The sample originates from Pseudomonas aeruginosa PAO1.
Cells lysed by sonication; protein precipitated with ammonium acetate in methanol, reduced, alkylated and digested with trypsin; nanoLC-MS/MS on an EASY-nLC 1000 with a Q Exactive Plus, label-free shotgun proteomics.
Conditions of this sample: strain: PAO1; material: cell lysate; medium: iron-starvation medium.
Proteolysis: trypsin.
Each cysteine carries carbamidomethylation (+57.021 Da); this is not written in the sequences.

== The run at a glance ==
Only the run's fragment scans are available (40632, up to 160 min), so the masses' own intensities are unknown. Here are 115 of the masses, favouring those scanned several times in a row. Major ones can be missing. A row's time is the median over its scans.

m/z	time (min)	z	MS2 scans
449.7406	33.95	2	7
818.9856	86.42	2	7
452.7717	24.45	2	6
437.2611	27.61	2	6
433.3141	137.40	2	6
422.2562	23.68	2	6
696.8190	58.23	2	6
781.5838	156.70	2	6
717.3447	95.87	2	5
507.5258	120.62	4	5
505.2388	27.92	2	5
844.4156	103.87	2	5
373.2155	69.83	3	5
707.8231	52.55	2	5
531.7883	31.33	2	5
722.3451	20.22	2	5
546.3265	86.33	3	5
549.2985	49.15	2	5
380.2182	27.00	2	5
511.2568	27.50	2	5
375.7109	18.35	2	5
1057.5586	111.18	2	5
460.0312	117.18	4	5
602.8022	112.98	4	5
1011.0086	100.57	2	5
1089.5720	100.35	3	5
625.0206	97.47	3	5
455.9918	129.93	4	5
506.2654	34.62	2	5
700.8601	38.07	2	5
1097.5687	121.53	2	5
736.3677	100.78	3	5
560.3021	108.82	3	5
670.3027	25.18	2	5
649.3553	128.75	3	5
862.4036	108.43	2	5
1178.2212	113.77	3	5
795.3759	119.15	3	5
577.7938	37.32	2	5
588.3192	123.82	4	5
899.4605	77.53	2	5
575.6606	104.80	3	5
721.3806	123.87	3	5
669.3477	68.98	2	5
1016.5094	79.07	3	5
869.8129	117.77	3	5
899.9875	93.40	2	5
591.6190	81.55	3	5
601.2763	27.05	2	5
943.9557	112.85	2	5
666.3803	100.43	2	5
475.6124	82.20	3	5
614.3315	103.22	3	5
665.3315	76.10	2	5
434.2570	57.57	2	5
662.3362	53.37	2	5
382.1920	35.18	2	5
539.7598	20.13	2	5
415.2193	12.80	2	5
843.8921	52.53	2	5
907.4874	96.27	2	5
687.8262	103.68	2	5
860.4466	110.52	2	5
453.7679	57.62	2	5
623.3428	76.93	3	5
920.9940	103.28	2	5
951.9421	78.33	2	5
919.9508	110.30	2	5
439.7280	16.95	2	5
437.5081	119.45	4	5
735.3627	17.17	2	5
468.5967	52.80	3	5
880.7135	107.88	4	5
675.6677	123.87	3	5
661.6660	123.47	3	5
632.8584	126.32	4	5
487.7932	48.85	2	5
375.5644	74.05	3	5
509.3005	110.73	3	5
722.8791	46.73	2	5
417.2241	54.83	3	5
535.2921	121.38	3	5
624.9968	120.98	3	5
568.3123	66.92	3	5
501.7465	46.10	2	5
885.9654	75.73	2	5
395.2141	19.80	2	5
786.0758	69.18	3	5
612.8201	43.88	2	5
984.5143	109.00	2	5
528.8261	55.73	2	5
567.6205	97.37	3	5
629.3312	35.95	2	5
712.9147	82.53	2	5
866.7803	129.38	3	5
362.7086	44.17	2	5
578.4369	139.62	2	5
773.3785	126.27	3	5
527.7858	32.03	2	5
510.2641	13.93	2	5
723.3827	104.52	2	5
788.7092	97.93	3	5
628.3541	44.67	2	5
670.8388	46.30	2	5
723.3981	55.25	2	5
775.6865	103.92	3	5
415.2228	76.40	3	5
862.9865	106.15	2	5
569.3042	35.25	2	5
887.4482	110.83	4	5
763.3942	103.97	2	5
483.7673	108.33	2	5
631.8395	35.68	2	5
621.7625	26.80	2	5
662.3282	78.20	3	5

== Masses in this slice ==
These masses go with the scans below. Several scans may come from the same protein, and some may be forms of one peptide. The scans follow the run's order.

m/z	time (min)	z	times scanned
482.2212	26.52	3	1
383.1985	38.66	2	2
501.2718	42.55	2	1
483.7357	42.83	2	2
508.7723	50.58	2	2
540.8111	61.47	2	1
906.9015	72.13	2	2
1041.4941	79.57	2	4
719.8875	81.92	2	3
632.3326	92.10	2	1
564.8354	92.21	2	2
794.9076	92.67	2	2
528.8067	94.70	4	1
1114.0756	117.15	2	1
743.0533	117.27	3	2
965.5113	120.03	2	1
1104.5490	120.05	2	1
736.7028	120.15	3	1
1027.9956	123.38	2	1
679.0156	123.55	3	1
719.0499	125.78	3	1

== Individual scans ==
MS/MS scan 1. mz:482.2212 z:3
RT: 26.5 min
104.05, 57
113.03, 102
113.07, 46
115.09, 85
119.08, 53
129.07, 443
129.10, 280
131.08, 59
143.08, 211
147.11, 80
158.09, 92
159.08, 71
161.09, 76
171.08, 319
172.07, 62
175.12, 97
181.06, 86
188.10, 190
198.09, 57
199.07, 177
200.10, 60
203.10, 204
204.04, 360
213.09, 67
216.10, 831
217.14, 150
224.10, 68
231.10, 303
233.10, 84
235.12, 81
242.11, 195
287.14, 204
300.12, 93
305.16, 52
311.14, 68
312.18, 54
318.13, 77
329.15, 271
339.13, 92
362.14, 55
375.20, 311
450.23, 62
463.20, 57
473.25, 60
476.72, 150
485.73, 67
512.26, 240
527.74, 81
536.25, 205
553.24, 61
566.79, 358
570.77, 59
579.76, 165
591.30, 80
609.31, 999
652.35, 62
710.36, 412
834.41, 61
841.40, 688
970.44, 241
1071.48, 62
Proposed sequence: TNASTEMTPHGGNK (very strong)
Peak annotations: 104.05 is Imm-M; 129.10 is y1-18; 131.08 is y2^2+; 147.11 is y1; 159.08 is internal-AS; 172.07 is internal-GN; 188.10 is y4^2+; 198.09 is b2-18; 199.07 is b2-17; 203.10 is internal-TE-28; 213.09 is internal-TE-18; 216.10 is b2; 231.10 is internal-TE; 233.10 is internal-MT; 235.12 is internal-PH; 287.14 is b3; 300.12 is internal-STE-18; 305.16 is y6^2+; 318.13 is internal-STE; 362.14 is internal-TEM; 375.20 is y4; 476.72 is y9-18^2+; 485.73 is y9^2+; 512.26 is y5; 527.74 is y10-17^2+; 536.25 is y10^2+; 570.77 is y11-18^2+; 579.76 is y11^2+; 609.31 is y6; 710.36 is y7; 841.40 is y8; 970.44 is y9; 1071.48 is y10

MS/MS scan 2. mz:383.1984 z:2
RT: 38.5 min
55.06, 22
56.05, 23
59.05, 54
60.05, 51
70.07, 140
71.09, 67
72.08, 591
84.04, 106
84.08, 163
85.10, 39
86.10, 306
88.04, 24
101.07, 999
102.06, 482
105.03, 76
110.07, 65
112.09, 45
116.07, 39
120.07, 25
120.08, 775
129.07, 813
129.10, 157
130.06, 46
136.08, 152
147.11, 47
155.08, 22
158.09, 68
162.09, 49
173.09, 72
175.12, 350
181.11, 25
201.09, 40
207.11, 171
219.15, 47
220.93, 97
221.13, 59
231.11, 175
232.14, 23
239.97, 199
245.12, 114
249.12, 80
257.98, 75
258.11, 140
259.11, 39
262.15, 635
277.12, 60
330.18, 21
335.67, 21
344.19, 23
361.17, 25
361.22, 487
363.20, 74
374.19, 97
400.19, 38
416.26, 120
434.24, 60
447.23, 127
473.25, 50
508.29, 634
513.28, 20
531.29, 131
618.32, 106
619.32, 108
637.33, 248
Proposed sequence: GAEFVSR (very strong)
Peak annotations: 60.05 is Imm-S; 72.08 is Imm-V; 84.04 is Imm-E-18; 101.07 is a2; 102.06 is Imm-E; 112.09 is Imm-R-17; 120.08 is Imm-F; 129.07 is b2; 158.09 is y1-17; 173.09 is internal-AE-28; 175.12 is y1; 201.09 is internal-AE; 245.12 is y2-17; 249.12 is internal-EF-28; 258.11 is b3; 259.11 is internal-EF-18; 262.15 is y2; 277.12 is internal-EF; 344.19 is y3-17; 361.22 is y3; 374.19 is prec-18^2+; 508.29 is y4; 619.32 is y5-18; 637.33 is y5

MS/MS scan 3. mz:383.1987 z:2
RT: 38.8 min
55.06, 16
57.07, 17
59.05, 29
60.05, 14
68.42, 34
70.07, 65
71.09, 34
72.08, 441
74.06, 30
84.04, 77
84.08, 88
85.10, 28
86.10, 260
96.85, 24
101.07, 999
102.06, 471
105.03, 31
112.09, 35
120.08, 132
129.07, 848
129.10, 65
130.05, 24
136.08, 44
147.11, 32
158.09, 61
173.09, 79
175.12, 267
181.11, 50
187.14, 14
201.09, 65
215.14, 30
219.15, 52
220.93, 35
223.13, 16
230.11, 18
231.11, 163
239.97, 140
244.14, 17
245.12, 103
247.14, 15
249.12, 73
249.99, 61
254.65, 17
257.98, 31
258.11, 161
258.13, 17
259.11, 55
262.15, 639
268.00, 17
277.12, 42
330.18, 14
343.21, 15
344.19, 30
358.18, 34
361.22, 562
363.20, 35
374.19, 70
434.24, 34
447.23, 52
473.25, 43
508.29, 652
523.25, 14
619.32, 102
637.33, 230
The same precursor as scan 2 and at about the same time. The peaks in common include scan 2's b2, b3, y1, y2, y3, y4 and y5.
Proposed sequence: GAEFVSR (very strong)
Peak annotations: 60.05 is Imm-S; 72.08 is Imm-V; 84.04 is Imm-E-18; 101.07 is a2; 102.06 is Imm-E; 112.09 is Imm-R-17; 120.08 is Imm-F; 129.07 is b2; 158.09 is y1-17; 173.09 is internal-AE-28; 175.12 is y1; 201.09 is internal-AE; 219.15 is internal-FV-28; 230.11 is a3; 244.14 is y2-18; 245.12 is y2-17; 247.14 is internal-FV; 249.12 is internal-EF-28; 254.65 is y4^2+; 258.11 is b3; 259.11 is internal-EF-18; 262.15 is y2; 277.12 is internal-EF; 343.21 is y3-18; 344.19 is y3-17; 361.22 is y3; 374.19 is prec-18^2+; 508.29 is y4; 619.32 is y5-18; 637.33 is y5

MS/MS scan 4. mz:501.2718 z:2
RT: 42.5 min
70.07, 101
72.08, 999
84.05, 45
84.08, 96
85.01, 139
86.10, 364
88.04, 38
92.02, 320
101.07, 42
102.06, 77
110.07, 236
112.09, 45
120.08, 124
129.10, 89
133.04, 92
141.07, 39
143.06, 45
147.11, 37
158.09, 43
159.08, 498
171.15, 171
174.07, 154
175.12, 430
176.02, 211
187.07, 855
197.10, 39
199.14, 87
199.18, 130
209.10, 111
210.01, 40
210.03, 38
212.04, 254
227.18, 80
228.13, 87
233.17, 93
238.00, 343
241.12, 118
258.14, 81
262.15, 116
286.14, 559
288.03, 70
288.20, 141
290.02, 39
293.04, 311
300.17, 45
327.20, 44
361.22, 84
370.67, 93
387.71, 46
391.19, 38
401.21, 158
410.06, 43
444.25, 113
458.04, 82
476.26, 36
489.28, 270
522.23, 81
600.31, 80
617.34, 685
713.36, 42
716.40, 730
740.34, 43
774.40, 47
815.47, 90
Proposed sequence: DAVVQQVSR (very strong)
Peak annotations: 72.08 is Imm-V; 84.05 is Imm-Q-17; 88.04 is a1; 101.07 is Imm-Q; 112.09 is Imm-R-17; 158.09 is y1-17; 159.08 is a2; 171.15 is internal-VV-28; 175.12 is y1; 187.07 is b2; 199.14 is internal-VV; 228.13 is internal-VQ; 258.14 is a3; 262.15 is y2; 286.14 is b3; 300.17 is y5-18^2+; 327.20 is internal-VVQ; 361.22 is y3; 489.28 is y4; 600.31 is y5-17; 617.34 is y5; 716.40 is y6; 815.47 is y7

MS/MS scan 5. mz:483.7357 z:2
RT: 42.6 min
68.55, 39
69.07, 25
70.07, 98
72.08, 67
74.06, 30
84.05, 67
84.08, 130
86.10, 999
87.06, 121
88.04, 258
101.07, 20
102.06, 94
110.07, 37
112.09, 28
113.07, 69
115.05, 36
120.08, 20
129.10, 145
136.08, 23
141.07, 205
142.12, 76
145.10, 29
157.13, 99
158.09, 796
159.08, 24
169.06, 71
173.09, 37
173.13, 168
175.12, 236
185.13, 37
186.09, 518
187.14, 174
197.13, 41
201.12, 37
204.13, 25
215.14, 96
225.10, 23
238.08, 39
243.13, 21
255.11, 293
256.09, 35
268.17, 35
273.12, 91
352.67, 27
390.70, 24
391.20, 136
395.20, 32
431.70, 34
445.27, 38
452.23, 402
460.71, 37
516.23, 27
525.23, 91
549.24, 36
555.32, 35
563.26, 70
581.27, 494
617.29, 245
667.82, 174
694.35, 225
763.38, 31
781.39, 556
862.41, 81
Proposed sequence: NASIEGGYR (very strong)
Peak annotations: 84.05 is Imm-E-18; 86.10 is Imm-L/I; 87.06 is a1; 102.06 is Imm-E; 112.09 is Imm-R-17; 115.05 is internal-GG; 136.08 is Imm-Y; 141.07 is internal-AS-18; 158.09 is a2; 159.08 is internal-AS; 169.06 is b2-17; 173.13 is internal-SI-28; 175.12 is y1; 186.09 is b2; 201.12 is internal-SI; 215.14 is internal-IE-28; 243.13 is internal-IE; 255.11 is b3-18; 256.09 is b3-17; 273.12 is b3; 395.20 is y3; 452.23 is y4; 563.26 is y5-18; 581.27 is y5; 694.35 is y6; 763.38 is y7-18; 781.39 is y7

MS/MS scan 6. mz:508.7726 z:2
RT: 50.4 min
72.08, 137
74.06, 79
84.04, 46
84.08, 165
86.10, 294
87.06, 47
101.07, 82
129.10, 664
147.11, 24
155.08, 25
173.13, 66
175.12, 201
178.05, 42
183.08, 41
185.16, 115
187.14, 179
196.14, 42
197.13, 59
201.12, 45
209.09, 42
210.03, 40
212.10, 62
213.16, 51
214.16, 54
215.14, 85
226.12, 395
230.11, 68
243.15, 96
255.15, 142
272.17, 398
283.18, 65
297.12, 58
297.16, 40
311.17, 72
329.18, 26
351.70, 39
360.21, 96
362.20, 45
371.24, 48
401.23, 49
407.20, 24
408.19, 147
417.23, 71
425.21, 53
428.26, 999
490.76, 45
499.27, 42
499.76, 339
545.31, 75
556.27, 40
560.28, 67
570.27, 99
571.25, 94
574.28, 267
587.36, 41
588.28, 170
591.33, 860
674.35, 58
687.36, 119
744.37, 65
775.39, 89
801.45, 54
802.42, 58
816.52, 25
Proposed sequence: QLTEEIQR (strong)
Peak annotations: 74.06 is Imm-T; 84.04 is Imm-E-18; 86.10 is Imm-L/I; 101.07 is a1; 175.12 is y1; 214.16 is a2; 499.76 is prec-18^2+; 545.31 is y4; 674.35 is y5; 775.39 is y6

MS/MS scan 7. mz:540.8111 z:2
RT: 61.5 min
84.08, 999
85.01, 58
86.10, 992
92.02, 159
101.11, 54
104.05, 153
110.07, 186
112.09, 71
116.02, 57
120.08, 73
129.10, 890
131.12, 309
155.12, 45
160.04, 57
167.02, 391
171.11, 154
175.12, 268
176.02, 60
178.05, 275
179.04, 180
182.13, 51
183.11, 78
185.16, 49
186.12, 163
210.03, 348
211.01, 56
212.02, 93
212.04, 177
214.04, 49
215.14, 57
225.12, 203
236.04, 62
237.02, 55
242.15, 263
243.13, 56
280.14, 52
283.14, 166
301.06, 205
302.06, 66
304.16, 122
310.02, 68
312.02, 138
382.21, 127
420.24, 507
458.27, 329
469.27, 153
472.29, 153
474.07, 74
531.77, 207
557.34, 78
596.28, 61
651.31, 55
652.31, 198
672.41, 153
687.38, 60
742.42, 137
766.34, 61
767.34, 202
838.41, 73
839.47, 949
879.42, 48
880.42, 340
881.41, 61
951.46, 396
Proposed sequence: LQPGQVPSVR (very strong)
Peak annotations: 86.10 is Imm-L/I; 112.09 is Imm-R-17; 175.12 is y1; 225.12 is b2-17; 242.15 is b2; 283.14 is internal-QPG; 382.21 is internal-PGQV; 420.24 is y8^2+; 458.27 is y4; 557.34 is y5; 742.42 is y7; 839.47 is y8

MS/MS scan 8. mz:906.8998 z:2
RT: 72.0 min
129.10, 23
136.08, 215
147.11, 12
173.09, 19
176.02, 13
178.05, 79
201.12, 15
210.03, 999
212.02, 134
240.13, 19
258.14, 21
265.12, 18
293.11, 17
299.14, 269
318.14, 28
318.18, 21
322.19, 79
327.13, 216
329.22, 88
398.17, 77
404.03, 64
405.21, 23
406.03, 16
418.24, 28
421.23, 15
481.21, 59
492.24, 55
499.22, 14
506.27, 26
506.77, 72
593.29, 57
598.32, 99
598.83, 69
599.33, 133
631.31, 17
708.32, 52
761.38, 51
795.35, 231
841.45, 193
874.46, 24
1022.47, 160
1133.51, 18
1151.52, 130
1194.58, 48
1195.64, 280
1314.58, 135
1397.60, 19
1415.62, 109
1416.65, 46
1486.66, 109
Proposed sequence: YYATYENISDTSSGNK (very strong)
Peak annotations: 129.10 is y1-18; 136.08 is Imm-Y; 147.11 is y1; 173.09 is internal-AT; 201.12 is internal-IS; 265.12 is internal-TY; 293.11 is internal-YE; 299.14 is a2; 318.18 is y3; 327.13 is b2; 398.17 is b3; 405.21 is y4; 481.21 is b4-18; 492.24 is y5; 499.22 is b4; 593.29 is y6; 708.32 is y7; 795.35 is y8; 1022.47 is y10; 1133.51 is y11-18; 1151.52 is y11; 1314.58 is y12; 1415.62 is y13; 1486.66 is y14

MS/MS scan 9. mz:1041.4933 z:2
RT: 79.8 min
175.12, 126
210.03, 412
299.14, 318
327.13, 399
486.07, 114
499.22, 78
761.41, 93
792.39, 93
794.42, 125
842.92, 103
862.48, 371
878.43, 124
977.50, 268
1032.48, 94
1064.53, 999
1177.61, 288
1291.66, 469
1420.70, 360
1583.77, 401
Against scan 8, the neutral mass is about 269.19 Da heavier. The peaks in common include that scan's b2 and b4. Moved by the same mass: scan 8's y6 to 862.48 (y8 here), y7 to 977.50 (y9 here), y8 to 1064.53 (y10 here), y10 to 1291.66 (y12 here), y11 to 1420.70 (y13 here).
Proposed sequence: YYATYENISDTSSGNKLR (very strong)
Peak annotations: 175.12 is y1; 299.14 is a2; 327.13 is b2; 499.22 is b4; 792.39 is y14^2+; 842.92 is y15^2+; 862.48 is y8; 878.43 is y16^2+; 977.50 is y9; 1032.48 is prec-18^2+; 1064.53 is y10; 1177.61 is y11; 1291.66 is y12; 1420.70 is y13; 1583.77 is y14

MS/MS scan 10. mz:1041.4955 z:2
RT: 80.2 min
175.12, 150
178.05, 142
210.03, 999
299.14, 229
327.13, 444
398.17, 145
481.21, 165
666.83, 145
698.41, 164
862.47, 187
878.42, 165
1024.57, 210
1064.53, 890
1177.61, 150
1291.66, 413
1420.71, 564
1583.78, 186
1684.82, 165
The same precursor as scan 9 and at about the same time. The peaks in common include scan 9's y1, y8, y10, y11, y12, y13, y14 and y16^2+.
Proposed sequence: YYATYENISDTSSGNKLR (very strong)
Peak annotations: 175.12 is y1; 299.14 is a2; 327.13 is b2; 398.17 is b3; 481.21 is b4-18; 862.47 is y8; 878.42 is y16^2+; 1064.53 is y10; 1177.61 is y11; 1291.66 is y12; 1420.71 is y13; 1583.78 is y14; 1684.82 is y15

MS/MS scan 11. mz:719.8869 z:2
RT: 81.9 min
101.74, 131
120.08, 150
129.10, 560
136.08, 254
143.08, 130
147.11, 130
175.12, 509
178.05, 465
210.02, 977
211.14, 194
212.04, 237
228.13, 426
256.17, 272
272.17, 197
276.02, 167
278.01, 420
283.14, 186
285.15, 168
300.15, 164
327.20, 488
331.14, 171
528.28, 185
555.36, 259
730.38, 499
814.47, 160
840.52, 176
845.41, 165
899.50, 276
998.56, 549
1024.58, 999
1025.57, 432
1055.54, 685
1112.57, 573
Proposed sequence: AALAGPIDGELQQR (very strong)
Peak annotations: 143.08 is b2; 175.12 is y1; 256.17 is b3; 300.15 is internal-GEL; 327.20 is b4; 528.28 is y9^2+; 730.38 is y6; 845.41 is y7; 1112.57 is y10

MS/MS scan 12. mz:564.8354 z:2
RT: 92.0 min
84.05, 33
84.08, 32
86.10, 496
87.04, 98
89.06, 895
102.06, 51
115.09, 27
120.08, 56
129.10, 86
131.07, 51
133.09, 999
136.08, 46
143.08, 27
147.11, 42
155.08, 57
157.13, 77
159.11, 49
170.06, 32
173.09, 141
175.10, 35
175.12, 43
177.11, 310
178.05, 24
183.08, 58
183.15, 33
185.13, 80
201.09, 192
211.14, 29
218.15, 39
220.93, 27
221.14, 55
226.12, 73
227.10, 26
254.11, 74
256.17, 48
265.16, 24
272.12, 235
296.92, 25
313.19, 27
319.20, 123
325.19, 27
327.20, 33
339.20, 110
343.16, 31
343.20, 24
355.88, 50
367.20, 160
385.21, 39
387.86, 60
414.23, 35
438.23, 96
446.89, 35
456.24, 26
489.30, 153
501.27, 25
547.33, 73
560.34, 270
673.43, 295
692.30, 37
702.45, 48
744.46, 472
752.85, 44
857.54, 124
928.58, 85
Proposed sequence: EAALALAGLTAK (very strong)
Peak annotations: 84.05 is Imm-E-18; 84.08 is Imm-K-17; 86.10 is Imm-L/I; 102.06 is a1; 115.09 is internal-AA-28; 129.10 is y1-18; 143.08 is internal-AA; 147.11 is y1; 157.13 is internal-AL-28; 173.09 is a2; 183.08 is b2-18; 185.13 is internal-AL; 201.09 is b2; 218.15 is y2; 254.11 is b3-18; 256.17 is internal-AAL; 272.12 is b3; 313.19 is internal-ALAG; 319.20 is y3; 327.20 is internal-AALA; 343.20 is internal-AGLT; 367.20 is b4-18; 385.21 is b4; 438.23 is b5-18; 456.24 is b5; 489.30 is y5; 560.34 is y6; 673.43 is y7; 744.46 is y8; 857.54 is y9; 928.58 is y10

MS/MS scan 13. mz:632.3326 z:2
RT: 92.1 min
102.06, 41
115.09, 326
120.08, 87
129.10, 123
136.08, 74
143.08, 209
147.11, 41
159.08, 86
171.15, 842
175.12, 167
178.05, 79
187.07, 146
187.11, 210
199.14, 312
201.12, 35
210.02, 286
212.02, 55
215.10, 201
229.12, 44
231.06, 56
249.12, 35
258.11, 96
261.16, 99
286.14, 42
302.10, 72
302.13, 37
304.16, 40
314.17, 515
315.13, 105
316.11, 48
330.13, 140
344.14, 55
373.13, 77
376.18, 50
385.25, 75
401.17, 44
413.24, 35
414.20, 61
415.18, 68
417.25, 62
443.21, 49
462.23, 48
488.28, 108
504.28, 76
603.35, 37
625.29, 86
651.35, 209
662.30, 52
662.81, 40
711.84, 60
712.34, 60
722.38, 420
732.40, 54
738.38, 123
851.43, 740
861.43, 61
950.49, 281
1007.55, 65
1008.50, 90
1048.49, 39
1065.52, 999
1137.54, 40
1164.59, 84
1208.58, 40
Proposed sequence: VVDVEAYALER (very strong)
Peak annotations: 102.06 is Imm-E; 136.08 is Imm-Y; 171.15 is a2; 175.12 is y1; 187.11 is internal-VD-28; 199.14 is b2; 201.12 is internal-VE-28; 215.10 is internal-VD; 229.12 is internal-VE; 304.16 is y2; 314.17 is b3; 344.14 is internal-DVE; 385.25 is a4; 413.24 is b4; 415.18 is internal-DVEA; 417.25 is y3; 443.21 is internal-VDVE; 488.28 is y4; 651.35 is y5; 722.38 is y6; 851.43 is y7; 950.49 is y8; 1048.49 is y9-17; 1065.52 is y9; 1164.59 is y10
Likely co-fragmented peptide: AADDVVDAEFEEVKDNK (3+, m/z 631.96): 143.08 is b2; 147.11 is y1; 258.11 is b3; 261.16 is y2; 373.13 is b4; 376.18 is y3; 504.28 is y4; 603.35 is y5; 861.43 is y7; 1008.50 is y8; 1137.54 is y9; 1208.58 is y10

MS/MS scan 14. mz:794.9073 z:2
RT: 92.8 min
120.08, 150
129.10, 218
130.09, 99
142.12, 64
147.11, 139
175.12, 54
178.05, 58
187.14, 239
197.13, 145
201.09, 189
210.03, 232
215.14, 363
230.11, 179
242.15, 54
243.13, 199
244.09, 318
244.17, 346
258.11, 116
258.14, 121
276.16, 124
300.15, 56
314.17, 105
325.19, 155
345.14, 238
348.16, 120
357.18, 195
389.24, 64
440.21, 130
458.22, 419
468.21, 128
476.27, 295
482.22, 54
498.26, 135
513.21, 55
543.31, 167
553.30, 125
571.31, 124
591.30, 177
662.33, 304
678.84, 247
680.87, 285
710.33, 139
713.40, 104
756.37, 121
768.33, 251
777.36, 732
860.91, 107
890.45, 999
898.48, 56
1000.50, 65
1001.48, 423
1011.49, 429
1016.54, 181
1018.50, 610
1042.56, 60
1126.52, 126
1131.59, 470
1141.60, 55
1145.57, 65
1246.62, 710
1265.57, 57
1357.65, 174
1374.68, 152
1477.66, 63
Proposed sequence: LTQDLQLDADSLEK (very strong)
Peak annotations: 129.10 is y1-18; 130.09 is y1-17; 147.11 is y1; 187.14 is a2; 197.13 is b2-18; 215.14 is b2; 230.11 is internal-TQ; 242.15 is internal-LQ; 244.09 is internal-QD; 258.14 is y2-18; 276.16 is y2; 325.19 is b3-18; 345.14 is internal-TQD; 357.18 is internal-QDL; 389.24 is y3; 440.21 is b4-18; 458.22 is b4; 476.27 is y4; 543.31 is a5; 553.30 is b5-18; 571.31 is b5; 591.30 is y5; 662.33 is y6; 678.84 is y12-18^2+; 777.36 is y7; 890.45 is y8; 1000.50 is y9-18; 1001.48 is y9-17; 1018.50 is y9; 1131.59 is y10; 1246.62 is y11; 1357.65 is y12-17; 1374.68 is y12
Likely co-fragmented peptide: IEGEAYPDPTALDPASPYHDPK (3+, m/z 795.04): 243.13 is b2; 244.17 is y2; 300.15 is b3; 756.37 is y6; 1011.49 is y9; 1126.52 is y10

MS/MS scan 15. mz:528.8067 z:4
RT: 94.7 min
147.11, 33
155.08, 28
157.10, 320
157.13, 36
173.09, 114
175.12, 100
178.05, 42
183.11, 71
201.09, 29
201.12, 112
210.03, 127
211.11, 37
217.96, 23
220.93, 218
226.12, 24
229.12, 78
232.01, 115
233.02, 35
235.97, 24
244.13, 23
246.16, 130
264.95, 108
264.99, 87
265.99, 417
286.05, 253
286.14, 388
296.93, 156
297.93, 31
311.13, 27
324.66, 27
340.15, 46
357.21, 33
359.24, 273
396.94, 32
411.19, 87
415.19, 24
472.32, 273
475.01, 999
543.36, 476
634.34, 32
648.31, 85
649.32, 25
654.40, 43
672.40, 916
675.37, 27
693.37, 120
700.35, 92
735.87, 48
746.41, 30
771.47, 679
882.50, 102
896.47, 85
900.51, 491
Proposed sequence: unidentified

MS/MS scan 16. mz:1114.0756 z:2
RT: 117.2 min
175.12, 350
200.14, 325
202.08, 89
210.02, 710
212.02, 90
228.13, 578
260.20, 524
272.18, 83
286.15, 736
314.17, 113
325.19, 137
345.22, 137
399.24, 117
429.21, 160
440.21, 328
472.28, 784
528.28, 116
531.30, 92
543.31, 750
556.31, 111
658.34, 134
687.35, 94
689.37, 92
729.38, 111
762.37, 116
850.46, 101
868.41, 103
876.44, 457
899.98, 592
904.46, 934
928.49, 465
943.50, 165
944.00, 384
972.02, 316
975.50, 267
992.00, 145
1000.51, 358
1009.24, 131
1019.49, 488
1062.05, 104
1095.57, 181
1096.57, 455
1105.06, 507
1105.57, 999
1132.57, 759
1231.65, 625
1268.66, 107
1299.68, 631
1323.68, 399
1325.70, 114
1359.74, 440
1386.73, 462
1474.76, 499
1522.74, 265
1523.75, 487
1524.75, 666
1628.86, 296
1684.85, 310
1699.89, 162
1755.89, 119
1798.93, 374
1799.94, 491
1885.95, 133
Proposed sequence: NLNSPNLDKVIDNTGTWGIR (very strong)
Peak annotations: 175.12 is y1; 200.14 is a2; 202.08 is internal-NS; 228.13 is b2; 325.19 is internal-PNL; 345.22 is y3; 429.21 is b4; 440.21 is internal-PNLD; 531.30 is y4; 689.37 is y6; 729.38 is y13-17^2+; 868.41 is b8; 899.98 is y16^2+; 904.46 is y8; 943.50 is y17^2+; 992.00 is y18-17^2+; 1000.51 is y18^2+; 1019.49 is y9; 1095.57 is b10; 1105.06 is prec-18^2+; 1105.57 is prec-17^2+; 1132.57 is y10; 1231.65 is y11; 1323.68 is b12; 1359.74 is y12; 1474.76 is y13; 1684.85 is y15-17; 1798.93 is y16; 1799.94 is y16 M+1; 1885.95 is y17

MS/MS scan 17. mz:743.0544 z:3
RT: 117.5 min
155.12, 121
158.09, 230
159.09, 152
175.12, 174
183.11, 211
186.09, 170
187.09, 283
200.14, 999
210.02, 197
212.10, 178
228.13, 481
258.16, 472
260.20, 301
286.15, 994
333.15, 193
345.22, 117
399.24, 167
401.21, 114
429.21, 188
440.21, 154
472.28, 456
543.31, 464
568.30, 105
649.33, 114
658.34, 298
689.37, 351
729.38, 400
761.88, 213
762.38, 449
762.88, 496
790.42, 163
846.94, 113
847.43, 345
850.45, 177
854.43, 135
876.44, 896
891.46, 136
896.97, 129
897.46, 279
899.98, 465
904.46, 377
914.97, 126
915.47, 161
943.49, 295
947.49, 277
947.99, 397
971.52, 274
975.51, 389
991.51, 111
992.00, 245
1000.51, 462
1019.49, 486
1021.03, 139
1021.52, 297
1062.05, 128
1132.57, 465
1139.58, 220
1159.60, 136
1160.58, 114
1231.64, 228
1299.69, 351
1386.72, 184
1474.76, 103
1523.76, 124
Same neutral mass as scan 16, in a different charge state and at about the same time. Shared peaks include scan 16's y8, y9, y10, y11, y13, y16^2+, y17^2+ and y18^2+.
Proposed sequence: NLNSPNLDKVIDNTGTWGIR (very strong)
Peak annotations: 158.09 is y1-17; 159.09 is Imm-W; 175.12 is y1; 200.14 is a2; 228.13 is b2; 345.22 is y3; 401.21 is a4; 429.21 is b4; 440.21 is internal-PNLD; 568.30 is internal-PNLDK; 689.37 is y6; 729.38 is y13-17^2+; 790.42 is y7; 891.46 is y16-17^2+; 899.98 is y16^2+; 904.46 is y8; 943.49 is y17^2+; 991.51 is y18-18^2+; 992.00 is y18-17^2+; 1000.51 is y18^2+; 1019.49 is y9; 1132.57 is y10; 1231.64 is y11; 1474.76 is y13

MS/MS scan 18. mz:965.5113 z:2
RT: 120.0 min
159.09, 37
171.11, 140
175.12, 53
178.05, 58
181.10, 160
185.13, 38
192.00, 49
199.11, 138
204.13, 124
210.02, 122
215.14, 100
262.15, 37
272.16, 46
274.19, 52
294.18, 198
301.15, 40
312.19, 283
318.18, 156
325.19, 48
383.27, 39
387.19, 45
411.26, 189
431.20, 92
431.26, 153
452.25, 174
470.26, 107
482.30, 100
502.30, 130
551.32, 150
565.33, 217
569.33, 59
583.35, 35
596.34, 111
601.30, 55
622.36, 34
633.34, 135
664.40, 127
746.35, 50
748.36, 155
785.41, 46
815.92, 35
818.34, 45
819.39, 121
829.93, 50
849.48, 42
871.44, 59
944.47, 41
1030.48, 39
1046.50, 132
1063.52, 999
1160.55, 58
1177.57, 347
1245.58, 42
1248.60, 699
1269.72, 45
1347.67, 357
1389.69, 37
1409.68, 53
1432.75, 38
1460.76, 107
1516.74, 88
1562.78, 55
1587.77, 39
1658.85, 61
Proposed sequence: IGTPTLVANPFADMALNGK (very strong)
Peak annotations: 171.11 is b2; 181.10 is internal-TP-18; 185.13 is internal-AL; 199.11 is internal-TP; 204.13 is y2; 215.14 is internal-TL; 272.16 is b3; 294.18 is internal-PTL-18; 301.15 is y3-17; 312.19 is internal-PTL; 318.18 is y3; 411.26 is internal-PTLV; 431.26 is y4; 452.25 is b5-18; 470.26 is b5; 482.30 is internal-PTLVA; 502.30 is y5; 565.33 is b6-18; 596.34 is internal-PTLVAN; 633.34 is y6; 664.40 is b7-18; 748.36 is y7; 829.93 is y16^2+; 849.48 is b9-18; 871.44 is y17-18^2+; 1046.50 is y10-17; 1063.52 is y10; 1177.57 is y11; 1248.60 is y12; 1347.67 is y13; 1460.76 is y14; 1658.85 is y16

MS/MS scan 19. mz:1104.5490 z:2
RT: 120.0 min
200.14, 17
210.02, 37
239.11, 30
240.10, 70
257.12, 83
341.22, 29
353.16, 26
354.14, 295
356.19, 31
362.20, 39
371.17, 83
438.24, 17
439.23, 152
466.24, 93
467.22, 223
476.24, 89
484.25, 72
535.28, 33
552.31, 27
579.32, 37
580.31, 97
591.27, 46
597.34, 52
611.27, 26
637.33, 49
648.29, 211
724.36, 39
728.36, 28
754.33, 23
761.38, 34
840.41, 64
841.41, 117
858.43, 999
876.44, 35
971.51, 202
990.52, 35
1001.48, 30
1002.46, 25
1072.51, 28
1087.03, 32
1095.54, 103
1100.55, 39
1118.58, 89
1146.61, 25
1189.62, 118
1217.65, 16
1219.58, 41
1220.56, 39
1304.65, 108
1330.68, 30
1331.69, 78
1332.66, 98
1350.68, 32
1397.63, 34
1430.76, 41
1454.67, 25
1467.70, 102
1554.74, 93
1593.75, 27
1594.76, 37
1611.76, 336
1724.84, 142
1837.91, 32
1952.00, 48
Proposed sequence: QQNLLGSYDAFLPIGDNNTK (very strong)
Peak annotations: 239.11 is b2-18; 240.10 is b2-17; 257.12 is b2; 341.22 is internal-NLL; 353.16 is b3-18; 354.14 is b3-17; 356.19 is internal-QNL; 362.20 is y3; 371.17 is b3; 466.24 is b4-18; 467.22 is b4-17; 476.24 is y4; 484.25 is b4; 579.32 is b5-18; 580.31 is b5-17; 591.27 is y5; 597.34 is b5; 611.27 is internal-PIGDNN; 637.33 is b6-17; 648.29 is y6; 724.36 is b7-17; 761.38 is y7; 840.41 is y8-18; 841.41 is y8-17; 858.43 is y8; 971.51 is y9; 1002.46 is b9-17; 1072.51 is b10-18; 1095.54 is prec-18^2+; 1118.58 is y10; 1189.62 is y11; 1219.58 is b11-18; 1220.56 is b11-17; 1304.65 is y12; 1332.66 is b12-18; 1350.68 is b12; 1467.70 is y13; 1554.74 is y14; 1593.75 is y15-18; 1594.76 is y15-18 M+1; 1611.76 is y15; 1724.84 is y16; 1837.91 is y17

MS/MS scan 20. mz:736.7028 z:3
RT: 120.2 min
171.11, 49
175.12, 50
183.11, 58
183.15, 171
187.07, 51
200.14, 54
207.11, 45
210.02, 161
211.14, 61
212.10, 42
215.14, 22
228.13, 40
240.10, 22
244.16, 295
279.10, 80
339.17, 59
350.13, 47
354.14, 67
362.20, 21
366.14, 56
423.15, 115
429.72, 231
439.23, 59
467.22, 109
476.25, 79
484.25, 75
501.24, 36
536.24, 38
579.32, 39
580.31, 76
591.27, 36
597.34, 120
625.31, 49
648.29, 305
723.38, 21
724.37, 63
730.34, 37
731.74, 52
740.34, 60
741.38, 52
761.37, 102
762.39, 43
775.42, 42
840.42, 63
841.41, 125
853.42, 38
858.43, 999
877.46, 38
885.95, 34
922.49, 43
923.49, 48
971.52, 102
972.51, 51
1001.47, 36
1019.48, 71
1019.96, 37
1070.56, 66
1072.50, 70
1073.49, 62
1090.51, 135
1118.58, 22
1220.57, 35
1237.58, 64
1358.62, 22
The same neutral mass as scan 19, in a different charge state and at about the same time. The peaks in common include scan 19's y3, y4, y5, y6, y7, y8, y9 and y10.
Proposed sequence: QQNLLGSYDAFLPIGDNNTK (very strong)
Peak annotations: 171.11 is internal-LG; 183.15 is internal-LP-28; 187.07 is internal-DA; 200.14 is internal-NL-28; 211.14 is internal-LP; 228.13 is internal-NL; 240.10 is b2-17; 279.10 is internal-YD; 350.13 is internal-YDA; 354.14 is b3-17; 362.20 is y3; 423.15 is internal-GSYD; 429.72 is y8^2+; 467.22 is b4-17; 476.25 is y4; 484.25 is b4; 579.32 is b5-18; 580.31 is b5-17; 591.27 is y5; 597.34 is b5; 648.29 is y6; 723.38 is b7-18; 724.37 is b7-17; 741.38 is b7; 761.37 is y7; 840.42 is y8-18; 841.41 is y8-17; 858.43 is y8; 971.52 is y9; 1001.47 is b9-18; 1019.48 is b9; 1072.50 is b10-18; 1073.49 is b10-17; 1090.51 is b10; 1118.58 is y10; 1220.57 is b11-17; 1237.58 is b11

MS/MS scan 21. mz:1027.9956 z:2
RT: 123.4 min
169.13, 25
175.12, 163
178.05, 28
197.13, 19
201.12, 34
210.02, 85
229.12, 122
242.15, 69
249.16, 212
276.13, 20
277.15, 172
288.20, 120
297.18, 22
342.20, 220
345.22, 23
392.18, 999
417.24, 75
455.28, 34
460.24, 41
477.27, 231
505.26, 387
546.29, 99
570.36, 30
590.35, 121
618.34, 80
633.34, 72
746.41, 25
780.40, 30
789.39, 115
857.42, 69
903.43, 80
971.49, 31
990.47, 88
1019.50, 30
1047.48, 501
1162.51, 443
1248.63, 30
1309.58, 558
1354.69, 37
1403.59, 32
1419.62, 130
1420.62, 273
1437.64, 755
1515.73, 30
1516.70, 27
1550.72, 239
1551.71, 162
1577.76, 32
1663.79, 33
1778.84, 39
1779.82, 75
Proposed sequence: YLDLIQFDGSNGWEEIR (very strong)
Peak annotations: 175.12 is y1; 201.12 is internal-LD-28; 229.12 is internal-LD; 242.15 is internal-IQ; 249.16 is a2; 276.13 is internal-QF; 277.15 is b2; 288.20 is y2; 342.20 is internal-LDL; 392.18 is b3; 417.24 is y3; 455.28 is internal-LDLI; 477.27 is a4; 505.26 is b4; 546.29 is y4; 590.35 is a5; 618.34 is b5; 746.41 is b6; 789.39 is y6; 903.43 is y7; 990.47 is y8; 1047.48 is y9; 1162.51 is y10; 1309.58 is y11; 1419.62 is y12-18; 1420.62 is y12-17; 1437.64 is y12; 1550.72 is y13; 1663.79 is y14; 1778.84 is y15; 1779.82 is y15 M+1

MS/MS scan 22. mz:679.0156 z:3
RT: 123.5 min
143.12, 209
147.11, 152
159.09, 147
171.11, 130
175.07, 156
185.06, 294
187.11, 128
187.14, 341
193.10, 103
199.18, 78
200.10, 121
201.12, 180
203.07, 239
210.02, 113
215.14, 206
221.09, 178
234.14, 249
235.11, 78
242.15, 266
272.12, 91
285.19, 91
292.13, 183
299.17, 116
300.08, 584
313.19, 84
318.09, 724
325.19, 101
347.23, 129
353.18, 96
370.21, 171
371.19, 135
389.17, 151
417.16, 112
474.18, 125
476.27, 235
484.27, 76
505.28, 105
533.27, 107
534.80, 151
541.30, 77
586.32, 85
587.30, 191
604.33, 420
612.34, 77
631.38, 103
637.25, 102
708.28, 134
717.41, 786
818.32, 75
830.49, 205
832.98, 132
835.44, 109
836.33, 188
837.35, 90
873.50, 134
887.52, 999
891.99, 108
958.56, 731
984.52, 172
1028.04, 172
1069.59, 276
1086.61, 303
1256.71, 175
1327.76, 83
Proposed sequence: DSDVGYAAGLQAGILQELSK (very strong)
Peak annotations: 143.12 is internal-GL-28; 147.11 is y1; 171.11 is internal-GL; 175.07 is a2; 185.06 is b2-18; 193.10 is internal-GY-28; 200.10 is internal-QA; 201.12 is internal-LS; 203.07 is b2; 221.09 is internal-GY; 234.14 is y2; 235.11 is internal-YA; 242.15 is internal-LQ; 272.12 is internal-DVG; 292.13 is internal-GYA; 299.17 is internal-GLQ; 300.08 is b3-18; 313.19 is internal-LQA; 318.09 is b3; 347.23 is y3; 353.18 is internal-LQE-18; 370.21 is internal-AGLQ; 371.19 is internal-LQE; 389.17 is a4; 417.16 is b4; 474.18 is b5; 476.27 is y4; 484.27 is internal-ILQE; 534.80 is y10-18^2+; 586.32 is y5-18; 587.30 is y5-17; 604.33 is y5; 637.25 is b6; 708.28 is b7; 717.41 is y6; 818.32 is b9-18; 830.49 is y7; 887.52 is y8; 958.56 is y9; 1069.59 is y10-17; 1086.61 is y10; 1256.71 is y12; 1327.76 is y13

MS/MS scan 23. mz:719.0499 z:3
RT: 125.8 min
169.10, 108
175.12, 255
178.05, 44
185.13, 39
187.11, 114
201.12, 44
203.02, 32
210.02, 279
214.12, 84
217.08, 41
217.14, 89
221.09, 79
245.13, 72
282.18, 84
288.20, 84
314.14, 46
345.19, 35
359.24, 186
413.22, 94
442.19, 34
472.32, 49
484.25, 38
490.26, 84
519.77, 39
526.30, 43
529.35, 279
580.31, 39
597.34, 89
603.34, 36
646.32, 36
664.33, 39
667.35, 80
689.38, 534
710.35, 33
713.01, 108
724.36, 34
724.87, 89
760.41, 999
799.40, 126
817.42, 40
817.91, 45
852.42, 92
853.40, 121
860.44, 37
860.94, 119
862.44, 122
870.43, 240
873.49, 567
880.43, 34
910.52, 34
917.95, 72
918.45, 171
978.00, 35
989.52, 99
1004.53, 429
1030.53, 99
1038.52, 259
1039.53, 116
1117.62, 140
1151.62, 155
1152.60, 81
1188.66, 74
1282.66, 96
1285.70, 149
Proposed sequence: VNAGALASDAPALMIACGLALR (very strong)
Peak annotations: 169.10 is internal-AP; 175.12 is y1; 185.13 is internal-AL; 214.12 is b2; 217.14 is internal-LM-28; 245.13 is internal-LM; 282.18 is internal-PAL; 288.20 is y2; 314.14 is internal-NAGA; 345.19 is y6^2+; 359.24 is y3; 413.22 is b5; 472.32 is y4; 526.30 is b6; 529.35 is y5; 580.31 is b7-17; 597.34 is b7; 667.35 is b8-17; 689.38 is y6; 760.41 is y7; 799.40 is b9; 852.42 is b10-18; 853.40 is b10-17; 870.43 is b10; 873.49 is y8; 1004.53 is y9; 1038.52 is b12; 1117.62 is y10; 1151.62 is b13; 1188.66 is y11; 1282.66 is b14; 1285.70 is y12

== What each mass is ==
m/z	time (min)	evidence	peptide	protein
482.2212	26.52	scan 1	TNASTEMTPHGGNK	oprH
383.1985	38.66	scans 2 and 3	GAEFVSR	Uncharacterized protein (A0A9P1R8Z1)
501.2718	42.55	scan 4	DAVVQQVSR	pilM
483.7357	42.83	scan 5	NASIEGGYR	oprH
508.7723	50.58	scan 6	QLTEEIQR	pilM
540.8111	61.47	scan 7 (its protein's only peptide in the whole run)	LQPGQVPSVR	Lipoprotein-releasing ABC transporter permease subunit (Q9HZL8) (rests on one peptide)
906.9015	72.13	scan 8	YYATYENISDTSSGNK	oprH
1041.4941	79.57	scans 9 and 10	YYATYENISDTSSGNKLR	oprH
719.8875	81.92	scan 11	AALAGPIDGELQQR	mifS
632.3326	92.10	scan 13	VVDVEAYALER	pilM
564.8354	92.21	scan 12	EAALALAGLTAK	pilM
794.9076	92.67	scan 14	LTQDLQLDADSLEK	rdgC
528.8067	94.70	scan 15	no label	-
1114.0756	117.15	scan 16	NLNSPNLDKVIDNTGTWGIR	oprH
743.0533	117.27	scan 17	NLNSPNLDKVIDNTGTWGIR	oprH
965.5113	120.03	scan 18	IGTPTLVANPFADMALNGK	pilM
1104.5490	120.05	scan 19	QQNLLGSYDAFLPIGDNNTK	oprH
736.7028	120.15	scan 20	QQNLLGSYDAFLPIGDNNTK	oprH
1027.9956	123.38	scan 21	YLDLIQFDGSNGWEEIR	Uncharacterized protein (A0A9P1R8Z1)
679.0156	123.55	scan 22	DSDVGYAAGLQAGILQELSK	oprH
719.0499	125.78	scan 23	VNAGALASDAPALMIACGLALR	pilM

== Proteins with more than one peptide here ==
- Scans 1, 5, 8, 9, 10, 16, 17, 19, 20 and 22: 7 peptides of PhoP/Q and low Mg2+ inducible outer membrane protein H1 (oprH, G3XD11). These scans cover residues 47-66, 76-113, 135-163 and 167-180 of its 200 residues.
- Scans 2, 3 and 21: 2 peptides of Uncharacterized protein (PAERUG_P19_London_7_VIM_2_05_10_04159, A0A9P1R8Z1). These scans cover residues 58-64 and 76-92 of its 112 residues.
- Scans 4, 6, 12, 13, 18 and 23: 6 peptides of Type IV pilus inner membrane component PilM (pilM, G3XD28). These scans cover residues 155-177, 227-234, 266-274 and 311-351 of its 354 residues.